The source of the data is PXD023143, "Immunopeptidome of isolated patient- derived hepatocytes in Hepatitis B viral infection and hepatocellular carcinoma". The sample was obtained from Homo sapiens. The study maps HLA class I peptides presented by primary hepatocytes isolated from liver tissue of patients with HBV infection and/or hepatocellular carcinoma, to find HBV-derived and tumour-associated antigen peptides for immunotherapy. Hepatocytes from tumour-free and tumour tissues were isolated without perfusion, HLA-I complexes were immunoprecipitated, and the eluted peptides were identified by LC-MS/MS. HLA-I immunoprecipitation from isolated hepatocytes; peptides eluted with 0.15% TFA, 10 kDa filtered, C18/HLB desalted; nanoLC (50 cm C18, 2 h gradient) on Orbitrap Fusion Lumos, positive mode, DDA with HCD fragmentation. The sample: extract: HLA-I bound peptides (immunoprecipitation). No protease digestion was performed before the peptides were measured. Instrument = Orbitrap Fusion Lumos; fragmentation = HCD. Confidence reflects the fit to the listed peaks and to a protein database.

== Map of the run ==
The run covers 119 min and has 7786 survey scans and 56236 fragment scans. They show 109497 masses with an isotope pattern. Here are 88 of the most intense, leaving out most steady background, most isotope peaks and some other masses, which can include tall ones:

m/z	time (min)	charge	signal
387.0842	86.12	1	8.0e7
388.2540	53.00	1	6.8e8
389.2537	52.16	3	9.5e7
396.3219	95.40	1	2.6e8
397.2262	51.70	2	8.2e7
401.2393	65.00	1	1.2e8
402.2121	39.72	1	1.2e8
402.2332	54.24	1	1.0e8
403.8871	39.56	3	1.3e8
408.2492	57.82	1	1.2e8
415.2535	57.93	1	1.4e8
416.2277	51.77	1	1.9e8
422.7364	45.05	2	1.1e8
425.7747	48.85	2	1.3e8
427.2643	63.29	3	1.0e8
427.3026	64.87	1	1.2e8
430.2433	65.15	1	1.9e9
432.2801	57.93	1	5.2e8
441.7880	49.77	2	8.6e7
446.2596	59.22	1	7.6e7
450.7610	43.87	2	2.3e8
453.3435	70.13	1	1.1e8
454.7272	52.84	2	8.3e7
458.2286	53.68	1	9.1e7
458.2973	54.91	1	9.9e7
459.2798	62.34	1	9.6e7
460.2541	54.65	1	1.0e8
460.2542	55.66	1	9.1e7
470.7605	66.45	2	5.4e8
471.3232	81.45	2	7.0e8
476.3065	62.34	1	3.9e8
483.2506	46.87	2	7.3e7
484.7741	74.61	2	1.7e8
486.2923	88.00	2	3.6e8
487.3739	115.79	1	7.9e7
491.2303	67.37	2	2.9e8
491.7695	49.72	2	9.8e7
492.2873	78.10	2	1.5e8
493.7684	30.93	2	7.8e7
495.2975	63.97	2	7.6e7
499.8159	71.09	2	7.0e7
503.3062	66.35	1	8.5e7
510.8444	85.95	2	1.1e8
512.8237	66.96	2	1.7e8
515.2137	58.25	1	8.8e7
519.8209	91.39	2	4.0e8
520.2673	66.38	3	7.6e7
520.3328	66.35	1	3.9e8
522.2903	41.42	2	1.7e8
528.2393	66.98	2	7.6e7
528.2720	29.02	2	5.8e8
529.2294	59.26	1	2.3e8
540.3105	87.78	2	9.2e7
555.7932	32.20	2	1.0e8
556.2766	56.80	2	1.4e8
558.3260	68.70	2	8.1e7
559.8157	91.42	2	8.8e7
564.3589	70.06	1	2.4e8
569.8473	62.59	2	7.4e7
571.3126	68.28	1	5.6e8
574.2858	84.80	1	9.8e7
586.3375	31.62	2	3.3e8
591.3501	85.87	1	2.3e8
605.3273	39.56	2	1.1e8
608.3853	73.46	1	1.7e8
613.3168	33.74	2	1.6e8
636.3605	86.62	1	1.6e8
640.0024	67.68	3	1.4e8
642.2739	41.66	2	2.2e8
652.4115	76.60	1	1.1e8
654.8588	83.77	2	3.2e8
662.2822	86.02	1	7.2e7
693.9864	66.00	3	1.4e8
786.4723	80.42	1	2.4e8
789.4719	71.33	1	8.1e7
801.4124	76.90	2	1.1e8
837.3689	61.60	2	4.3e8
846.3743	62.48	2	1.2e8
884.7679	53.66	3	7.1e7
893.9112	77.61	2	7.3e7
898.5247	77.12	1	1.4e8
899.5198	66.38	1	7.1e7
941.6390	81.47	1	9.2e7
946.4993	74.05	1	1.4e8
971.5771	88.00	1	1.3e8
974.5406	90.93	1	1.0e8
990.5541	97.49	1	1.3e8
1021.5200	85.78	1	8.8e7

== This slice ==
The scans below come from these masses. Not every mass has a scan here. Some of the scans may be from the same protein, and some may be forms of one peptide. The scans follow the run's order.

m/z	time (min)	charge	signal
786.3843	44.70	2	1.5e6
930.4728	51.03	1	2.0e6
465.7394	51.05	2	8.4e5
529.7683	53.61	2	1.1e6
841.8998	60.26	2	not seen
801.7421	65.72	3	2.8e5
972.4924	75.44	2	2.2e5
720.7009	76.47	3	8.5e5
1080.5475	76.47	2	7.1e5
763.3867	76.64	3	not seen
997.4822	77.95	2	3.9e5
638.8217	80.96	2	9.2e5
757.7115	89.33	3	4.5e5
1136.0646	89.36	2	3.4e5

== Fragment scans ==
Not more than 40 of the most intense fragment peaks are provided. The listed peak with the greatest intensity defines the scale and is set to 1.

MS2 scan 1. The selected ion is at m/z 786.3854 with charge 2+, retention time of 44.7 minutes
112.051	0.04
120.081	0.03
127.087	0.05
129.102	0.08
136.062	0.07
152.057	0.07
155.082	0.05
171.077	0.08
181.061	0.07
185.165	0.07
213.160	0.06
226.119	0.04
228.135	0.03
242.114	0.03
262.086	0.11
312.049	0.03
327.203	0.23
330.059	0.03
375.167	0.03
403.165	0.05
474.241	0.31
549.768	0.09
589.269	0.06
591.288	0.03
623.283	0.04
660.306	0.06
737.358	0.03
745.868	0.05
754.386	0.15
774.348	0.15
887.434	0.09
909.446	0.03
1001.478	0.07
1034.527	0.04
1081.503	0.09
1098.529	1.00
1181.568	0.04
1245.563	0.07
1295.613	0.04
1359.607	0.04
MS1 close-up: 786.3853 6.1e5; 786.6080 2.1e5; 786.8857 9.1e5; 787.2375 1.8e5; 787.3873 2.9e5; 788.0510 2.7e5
Assignment: VLNM(+15.99)PNLNADQRNG, 99%
Protein: Immunoglobulin G-binding protein A (spa, P38507, Staphylococcus aureus), a common contaminant
Fragment ions:
* 1098.529 = b10
* 474.241 = b4
* 327.203 = b3
* 774.348 = y7
* 754.386 = prec-CH4SO++
* 262.086 = internal NM(+15.99)
* 1081.503 = b10-NH3
* 549.768 = y10++
* 887.434 = y8
* 1001.478 = y9
* 185.165 = a2
* 1245.563 = y11
* 660.306 = y6
* 213.160 = b2
* 589.269 = y5
* 1181.568 = y11-CH4SO
* 1034.527 = b10-CH4SO
* 623.283 = y11++
* 1359.607 = y12
* 1295.613 = y12-CH4SO
* 228.135 = internal LN
* 591.288 = y11-CH4SO++
* 375.167 = internal LNM(+15.99)

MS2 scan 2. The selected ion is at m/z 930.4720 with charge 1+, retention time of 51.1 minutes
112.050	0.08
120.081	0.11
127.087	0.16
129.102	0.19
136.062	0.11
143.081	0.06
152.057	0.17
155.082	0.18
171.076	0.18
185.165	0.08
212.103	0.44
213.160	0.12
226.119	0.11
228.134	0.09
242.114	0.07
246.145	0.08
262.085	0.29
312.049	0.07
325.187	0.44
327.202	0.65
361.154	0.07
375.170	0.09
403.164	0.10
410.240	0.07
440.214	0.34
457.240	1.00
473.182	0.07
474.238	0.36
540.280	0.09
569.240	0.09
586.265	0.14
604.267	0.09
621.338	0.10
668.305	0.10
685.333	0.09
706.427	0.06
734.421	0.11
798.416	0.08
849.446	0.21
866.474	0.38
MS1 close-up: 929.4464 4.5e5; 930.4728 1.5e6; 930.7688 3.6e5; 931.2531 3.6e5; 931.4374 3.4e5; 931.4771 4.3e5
Relative to scan 1, this peptide measures about 641.29 Da lighter. Shared peaks include scan 1's b2, b3 and b4. Shifted by that mass: that scan's y8 to 246.145 (y2 here).
Assignment: VLNM(+15.99)PNLN, 99%
Protein: Immunoglobulin G-binding protein A (spa, P38507, Staphylococcus aureus), a common contaminant
Fragment ions:
* 457.240 = y4
* 327.202 = b3
* 325.187 = internal PNL
* 212.103 = internal PN
* 866.474 = prec-CH4SO
* 474.238 = b4
* 440.214 = y4-NH3
* 262.085 = internal NM(+15.99)
* 213.160 = b2
* 734.421 = b7-CH4SO
* 668.305 = b6-NH3
* 621.338 = b6-CH4SO
* 685.333 = b6
* 375.170 = internal LNM(+15.99)
* 228.134 = y2-H2O
* 540.280 = y5-CH4SO
* 246.145 = y2
* 798.416 = b7
* 185.165 = a2
* 473.182 = internal NM(+15.99)PN
* 410.240 = b4-CH4SO

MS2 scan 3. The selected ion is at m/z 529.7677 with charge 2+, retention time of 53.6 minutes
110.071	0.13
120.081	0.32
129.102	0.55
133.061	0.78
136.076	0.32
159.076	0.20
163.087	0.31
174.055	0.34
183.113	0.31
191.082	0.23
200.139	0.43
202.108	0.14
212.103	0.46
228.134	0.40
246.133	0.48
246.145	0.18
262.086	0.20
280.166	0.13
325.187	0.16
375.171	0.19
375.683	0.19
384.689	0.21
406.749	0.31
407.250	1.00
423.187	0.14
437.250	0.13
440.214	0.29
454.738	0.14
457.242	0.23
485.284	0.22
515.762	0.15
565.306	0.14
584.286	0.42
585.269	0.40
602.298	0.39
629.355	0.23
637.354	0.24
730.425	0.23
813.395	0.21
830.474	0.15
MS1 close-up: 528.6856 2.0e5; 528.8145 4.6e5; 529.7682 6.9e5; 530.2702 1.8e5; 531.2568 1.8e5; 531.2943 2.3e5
Relative to scan 2, the neutral mass is about 128.06 Da heavier. The peaks in common include that scan's y2 and y4. Moved by the same mass: scan 2's b4 to 602.298 (b5 here), b6 to 813.395 (b7 here).
Assignment: QVLNM(+15.99)PNLN, 99%
Protein: Immunoglobulin G-binding protein A (spa, P38507, Staphylococcus aureus), a common contaminant
Fragment ions:
* 133.061 = y1
* 200.139 = a2
* 584.286 = b5-H2O
* 585.269 = b5-NH3
* 228.134 = b2
* 602.298 = b5
* 440.214 = y4-NH3
* 457.242 = y4
* 813.395 = b7
* 375.171 = internal LNM(+15.99)
* 246.145 = y2
* 325.187 = internal PNL
* 437.250 = b4-H2O

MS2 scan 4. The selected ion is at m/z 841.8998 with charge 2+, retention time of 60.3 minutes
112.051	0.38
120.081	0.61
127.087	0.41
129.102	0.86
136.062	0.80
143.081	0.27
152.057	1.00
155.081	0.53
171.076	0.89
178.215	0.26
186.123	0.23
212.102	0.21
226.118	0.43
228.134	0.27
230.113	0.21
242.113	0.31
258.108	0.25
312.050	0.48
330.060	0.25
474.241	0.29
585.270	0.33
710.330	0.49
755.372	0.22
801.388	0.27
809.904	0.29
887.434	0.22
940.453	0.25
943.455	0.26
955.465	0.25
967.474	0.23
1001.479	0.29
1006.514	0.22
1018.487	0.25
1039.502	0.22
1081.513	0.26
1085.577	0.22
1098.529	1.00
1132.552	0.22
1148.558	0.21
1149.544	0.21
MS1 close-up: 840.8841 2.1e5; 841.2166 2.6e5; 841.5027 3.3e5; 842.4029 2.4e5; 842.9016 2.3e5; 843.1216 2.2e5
Against scan 1, the neutral mass is about 111.03 Da heavier. Recurring here: that scan's y8 and y9. Shifted by that mass: that scan's b4 to 585.270 (b5 here).
Assignment: (-17.03)-QVLNM(+15.99)PNLNADQRNG, 90%
Protein: Immunoglobulin G-binding protein A (spa, P38507, Staphylococcus aureus), a common contaminant
Fragment ions:
* 1098.529 = y10
* 585.270 = b5
* 1001.479 = y9
* 809.904 = prec-CH4SO++
* 474.241 = y4
* 1081.513 = y10-NH3
* 887.434 = y8

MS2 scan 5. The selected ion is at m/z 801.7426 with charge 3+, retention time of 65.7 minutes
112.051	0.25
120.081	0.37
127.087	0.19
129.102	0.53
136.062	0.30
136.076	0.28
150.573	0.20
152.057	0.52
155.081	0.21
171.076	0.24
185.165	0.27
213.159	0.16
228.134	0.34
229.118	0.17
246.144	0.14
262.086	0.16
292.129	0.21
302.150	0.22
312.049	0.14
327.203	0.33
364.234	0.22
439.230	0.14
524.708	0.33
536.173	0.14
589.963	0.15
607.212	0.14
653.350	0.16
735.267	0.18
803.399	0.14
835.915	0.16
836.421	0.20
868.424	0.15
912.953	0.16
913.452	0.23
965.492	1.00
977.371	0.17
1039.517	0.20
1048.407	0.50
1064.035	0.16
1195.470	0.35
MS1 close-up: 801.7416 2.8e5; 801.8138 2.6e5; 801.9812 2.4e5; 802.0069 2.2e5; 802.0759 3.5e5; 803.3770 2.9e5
Relative to scan 1, the neutral mass is about 831.45 Da heavier. The peaks in common include that scan's b2 and b3. Moved by the same mass, divided by the ion's charge: scan 1's y10++ to 965.492 (y17++ here).
Assignment: VLNM(+15.99)PNLNADQRNGFIQSLKD, 90%
Protein: Immunoglobulin G-binding protein A (spa, P38507, Staphylococcus aureus), a common contaminant
Fragment ions:
* 965.492 = y17++
* 120.081 = F immonium
* 327.203 = b3
* 185.165 = a2
* 653.350 = y11++
* 213.159 = b2
* 439.230 = internal PNLN
* 803.399 = y14++

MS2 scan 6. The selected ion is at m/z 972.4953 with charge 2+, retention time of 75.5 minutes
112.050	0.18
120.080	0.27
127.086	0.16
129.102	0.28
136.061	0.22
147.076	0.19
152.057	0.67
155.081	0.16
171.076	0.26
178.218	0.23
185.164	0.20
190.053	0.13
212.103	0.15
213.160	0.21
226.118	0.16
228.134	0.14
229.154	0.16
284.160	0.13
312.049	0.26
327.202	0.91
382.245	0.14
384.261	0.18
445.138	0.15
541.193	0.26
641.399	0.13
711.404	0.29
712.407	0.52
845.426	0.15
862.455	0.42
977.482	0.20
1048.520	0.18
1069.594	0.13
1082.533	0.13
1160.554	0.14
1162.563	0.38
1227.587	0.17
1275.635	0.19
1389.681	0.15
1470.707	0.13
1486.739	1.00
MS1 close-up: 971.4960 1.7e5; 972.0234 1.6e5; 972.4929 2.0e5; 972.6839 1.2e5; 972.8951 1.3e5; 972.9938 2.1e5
Assignment: VLNMPNLNADQRNGFIQ, 99%
Protein: Immunoglobulin G-binding protein A (spa, P38507, Staphylococcus aureus), a common contaminant
Fragment ions:
* 1486.739 = y13
* 327.202 = b3
* 862.455 = y7
* 1162.563 = y10
* 120.080 = F immonium
* 213.160 = b2
* 185.164 = a2
* 977.482 = y8
* 147.076 = y1
* 1275.635 = y11
* 1048.520 = y9
* 1389.681 = y12
* 212.103 = internal PN
* 845.426 = y7-NH3
* 228.134 = internal LN
* 1082.533 = b10

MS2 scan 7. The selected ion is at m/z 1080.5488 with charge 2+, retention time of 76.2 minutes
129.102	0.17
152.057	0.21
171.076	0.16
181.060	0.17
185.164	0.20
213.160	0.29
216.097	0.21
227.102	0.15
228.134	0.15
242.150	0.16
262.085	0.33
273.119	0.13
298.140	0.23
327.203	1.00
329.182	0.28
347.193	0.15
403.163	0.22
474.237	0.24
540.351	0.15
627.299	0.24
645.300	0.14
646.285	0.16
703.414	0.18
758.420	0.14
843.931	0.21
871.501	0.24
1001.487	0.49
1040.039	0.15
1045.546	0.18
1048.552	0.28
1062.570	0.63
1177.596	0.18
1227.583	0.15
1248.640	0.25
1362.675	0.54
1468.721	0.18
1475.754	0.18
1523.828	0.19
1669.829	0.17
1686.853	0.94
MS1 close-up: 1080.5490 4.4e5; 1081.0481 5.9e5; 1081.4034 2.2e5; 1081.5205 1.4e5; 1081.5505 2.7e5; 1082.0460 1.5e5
Relative to scan 5, the neutral mass is about 243.12 Da lighter. The peaks in common include scan 5's b2 and b3. Moved by the same mass, divided by the ion's charge: that scan's y17++ to 843.931 (y15++ here).
Assignment: VLNM(+15.99)PNLNADQRNGFIQSL, 99%
Protein: Immunoglobulin G-binding protein A (spa, P38507, Staphylococcus aureus), a common contaminant
Fragment ions:
* 327.203 = b3
* 1686.853 = y15
* 1062.570 = y9
* 1362.675 = y12
* 262.085 = internal NM(+15.99)
* 213.160 = b2
* 329.182 = y3-H2O
* 1048.552 = prec-CH4SO++
* 1248.640 = y11
* 474.237 = b4
* 843.931 = y15++
* 216.097 = internal QS
* 185.164 = a2
* 1045.546 = y9-NH3
* 1475.754 = y13
* 1177.596 = y10
* 1669.829 = y15-NH3
* 242.150 = internal IQ
* 347.193 = y3
* 228.134 = internal LN

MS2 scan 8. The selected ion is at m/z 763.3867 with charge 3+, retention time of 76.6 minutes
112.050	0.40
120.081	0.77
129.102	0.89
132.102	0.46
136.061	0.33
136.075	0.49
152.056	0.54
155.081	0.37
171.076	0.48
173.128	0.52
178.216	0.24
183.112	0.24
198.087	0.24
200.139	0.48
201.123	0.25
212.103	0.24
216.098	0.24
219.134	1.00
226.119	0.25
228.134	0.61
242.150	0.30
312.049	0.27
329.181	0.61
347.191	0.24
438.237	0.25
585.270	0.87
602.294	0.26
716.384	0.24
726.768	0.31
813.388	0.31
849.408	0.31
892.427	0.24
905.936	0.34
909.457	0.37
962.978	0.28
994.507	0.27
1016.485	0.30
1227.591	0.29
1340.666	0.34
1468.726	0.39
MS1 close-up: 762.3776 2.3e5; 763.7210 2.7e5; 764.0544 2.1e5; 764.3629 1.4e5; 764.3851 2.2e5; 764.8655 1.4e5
Relative to scan 3, the neutral mass is about 1229.62 Da heavier. Shared peaks include that scan's b2, b5 and b7.
Assignment: QVLNM(+15.99)PNLNADQRNGFIQSL, 90%
Protein: Immunoglobulin G-binding protein A (spa, P38507, Staphylococcus aureus), a common contaminant
Fragment ions:
* 219.134 = y2
* 585.270 = b5-NH3
* 120.081 = F immonium
* 228.134 = b2
* 329.181 = y3-H2O
* 200.139 = a2
* 132.102 = y1
* 909.457 = b8-NH3
* 905.936 = b16-H2O++
* 813.388 = b7
* 242.150 = internal IQ
* 602.294 = b5
* 201.123 = y2-H2O
* 438.237 = b4-NH3
* 347.191 = y3
* 212.103 = internal PN
* 198.087 = internal QS-H2O
* 216.098 = internal QS

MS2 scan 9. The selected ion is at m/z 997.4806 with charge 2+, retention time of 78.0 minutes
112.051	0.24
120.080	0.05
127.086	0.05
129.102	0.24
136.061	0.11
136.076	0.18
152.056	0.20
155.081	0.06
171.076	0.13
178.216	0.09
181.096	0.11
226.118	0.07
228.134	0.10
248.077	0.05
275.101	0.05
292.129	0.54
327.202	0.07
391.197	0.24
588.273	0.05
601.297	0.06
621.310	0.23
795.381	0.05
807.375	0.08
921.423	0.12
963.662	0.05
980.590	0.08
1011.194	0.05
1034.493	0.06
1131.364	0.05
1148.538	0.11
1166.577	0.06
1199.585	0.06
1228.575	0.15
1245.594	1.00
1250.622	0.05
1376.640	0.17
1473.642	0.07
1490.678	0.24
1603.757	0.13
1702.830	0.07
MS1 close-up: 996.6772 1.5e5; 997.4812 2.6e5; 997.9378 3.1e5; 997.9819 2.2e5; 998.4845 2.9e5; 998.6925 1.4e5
Assignment: YQVLNMPNLNADQRNGF, 99%
Protein: Immunoglobulin G-binding protein A (spa, P38507, Staphylococcus aureus), a common contaminant
Fragment ions:
* 1245.594 = y11
* 292.129 = b2
* 1490.678 = y13
* 391.197 = b3
* 621.310 = y5
* 136.076 = Y immonium
* 1376.640 = y12
* 1228.575 = y11-NH3
* 1603.757 = y14
* 921.423 = y8
* 1148.538 = y10
* 228.134 = internal QV
* 807.375 = y7
* 1473.642 = y13-NH3
* 1702.830 = y15
* 327.202 = internal VLN
* 1034.493 = y9
* 601.297 = b5-NH3
* 120.080 = F immonium
* 275.101 = b2-NH3

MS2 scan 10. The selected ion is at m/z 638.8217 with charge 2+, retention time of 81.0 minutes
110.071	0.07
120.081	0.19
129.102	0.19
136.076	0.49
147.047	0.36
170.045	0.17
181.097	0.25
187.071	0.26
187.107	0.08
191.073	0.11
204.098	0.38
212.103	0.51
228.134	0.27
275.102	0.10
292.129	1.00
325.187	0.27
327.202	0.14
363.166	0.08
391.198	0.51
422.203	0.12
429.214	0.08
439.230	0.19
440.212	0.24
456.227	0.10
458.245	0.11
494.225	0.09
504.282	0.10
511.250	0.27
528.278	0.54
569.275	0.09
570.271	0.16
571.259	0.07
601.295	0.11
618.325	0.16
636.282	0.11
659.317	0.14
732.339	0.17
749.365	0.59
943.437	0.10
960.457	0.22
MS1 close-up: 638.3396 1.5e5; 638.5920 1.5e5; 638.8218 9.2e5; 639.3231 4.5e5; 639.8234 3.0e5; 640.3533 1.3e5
Compared with scan 9, the neutral mass is about 717.32 Da lighter. The peaks in common include that scan's b2 and b3. Moved by the same mass: that scan's y11 to 528.278 (y5 here), y12 to 659.317 (y6 here).
Assignment: YQVLNMPNLNA, 99%
Protein: Immunoglobulin G-binding protein A (spa, P38507, Staphylococcus aureus), a common contaminant
Fragment ions:
* 292.129 = b2
* 749.365 = b6
* 528.278 = y5
* 391.198 = b3
* 212.103 = internal PN
* 136.076 = Y immonium
* 204.098 = y2
* 511.250 = y5-NH3
* 325.187 = internal PNL
* 228.134 = internal QV
* 187.071 = y2-NH3
* 960.457 = b8
* 439.230 = internal PNLN
* 732.339 = b6-NH3
* 618.325 = b5
* 659.317 = y6
* 327.202 = internal VLN
* 601.295 = b5-NH3
* 458.245 = internal VLNM
* 504.282 = b4
* 943.437 = b8-NH3
* 456.227 = internal LNMP
* 275.102 = b2-NH3

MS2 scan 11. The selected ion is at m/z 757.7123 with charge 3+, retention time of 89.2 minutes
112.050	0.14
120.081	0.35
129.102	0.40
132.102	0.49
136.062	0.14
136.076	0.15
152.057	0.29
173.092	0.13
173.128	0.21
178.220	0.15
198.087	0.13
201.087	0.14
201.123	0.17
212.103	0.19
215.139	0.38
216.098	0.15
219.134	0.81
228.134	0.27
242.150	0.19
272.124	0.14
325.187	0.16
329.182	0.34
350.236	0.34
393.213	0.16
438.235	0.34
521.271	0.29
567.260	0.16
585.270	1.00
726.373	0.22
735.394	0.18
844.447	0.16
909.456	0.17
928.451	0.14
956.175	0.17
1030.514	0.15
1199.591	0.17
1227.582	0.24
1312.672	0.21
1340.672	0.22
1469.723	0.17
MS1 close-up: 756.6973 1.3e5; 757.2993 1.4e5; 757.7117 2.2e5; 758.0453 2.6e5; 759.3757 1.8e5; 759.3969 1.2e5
Relative to scan 8, the neutral mass is about 17.02 Da lighter. Recurring here: that scan's y1 and y2. Shifted by that mass: scan 8's b5 to 585.270.
Assignment: (-17.03)-QVLNM(+15.99)PNLNADQRNGFIQSL, 90%
Protein: Immunoglobulin G-binding protein A (spa, P38507, Staphylococcus aureus), a common contaminant
Fragment ions:
* 585.270 = b5
* 219.134 = y2
* 132.102 = y1
* 120.081 = F immonium
* 438.235 = b4
* 329.182 = y3-H2O
* 521.271 = b5-CH4SO
* 909.456 = b8
* 201.123 = y2-H2O
* 567.260 = b5-H2O
* 325.187 = internal PNL

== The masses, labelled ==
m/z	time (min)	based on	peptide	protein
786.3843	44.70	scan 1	VLNM(+15.99)PNLNADQRNG	spa of Staphylococcus aureus, a contaminant
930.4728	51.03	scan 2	VLNM(+15.99)PNLN	spa of Staphylococcus aureus, a contaminant
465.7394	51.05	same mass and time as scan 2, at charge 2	VLNM(+15.99)PNLN	spa of Staphylococcus aureus, a contaminant
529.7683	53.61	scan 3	QVLNM(+15.99)PNLN	spa of Staphylococcus aureus, a contaminant
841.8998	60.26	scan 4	(-17.03)-QVLNM(+15.99)PNLNADQRNG	spa of Staphylococcus aureus, a contaminant
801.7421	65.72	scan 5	VLNM(+15.99)PNLNADQRNGFIQSLKD	spa of Staphylococcus aureus, a contaminant
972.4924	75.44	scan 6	VLNMPNLNADQRNGFIQ	spa of Staphylococcus aureus, a contaminant
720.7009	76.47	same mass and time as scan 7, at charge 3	VLNM(+15.99)PNLNADQRNGFIQSL	spa of Staphylococcus aureus, a contaminant
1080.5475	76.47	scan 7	VLNM(+15.99)PNLNADQRNGFIQSL	spa of Staphylococcus aureus, a contaminant
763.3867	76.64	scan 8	QVLNM(+15.99)PNLNADQRNGFIQSL	spa of Staphylococcus aureus, a contaminant
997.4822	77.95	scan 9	YQVLNMPNLNADQRNGF	spa of Staphylococcus aureus, a contaminant
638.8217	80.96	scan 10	YQVLNMPNLNA	spa of Staphylococcus aureus, a contaminant
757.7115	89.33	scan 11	(-17.03)-QVLNM(+15.99)PNLNADQRNGFIQSL	spa of Staphylococcus aureus, a contaminant
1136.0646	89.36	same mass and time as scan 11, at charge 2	(-17.03)-QVLNM(+15.99)PNLNADQRNGFIQSL	spa of Staphylococcus aureus, a contaminant

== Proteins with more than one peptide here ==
- Scans 1, 2, 3, 4, 5, 6, 7, 8, 9, 10 and 11: 10 peptides of Immunoglobulin G-binding protein A (spa, P38507, Staphylococcus aureus), a common contaminant. These scans cover residues 48-70 of its 508 residues.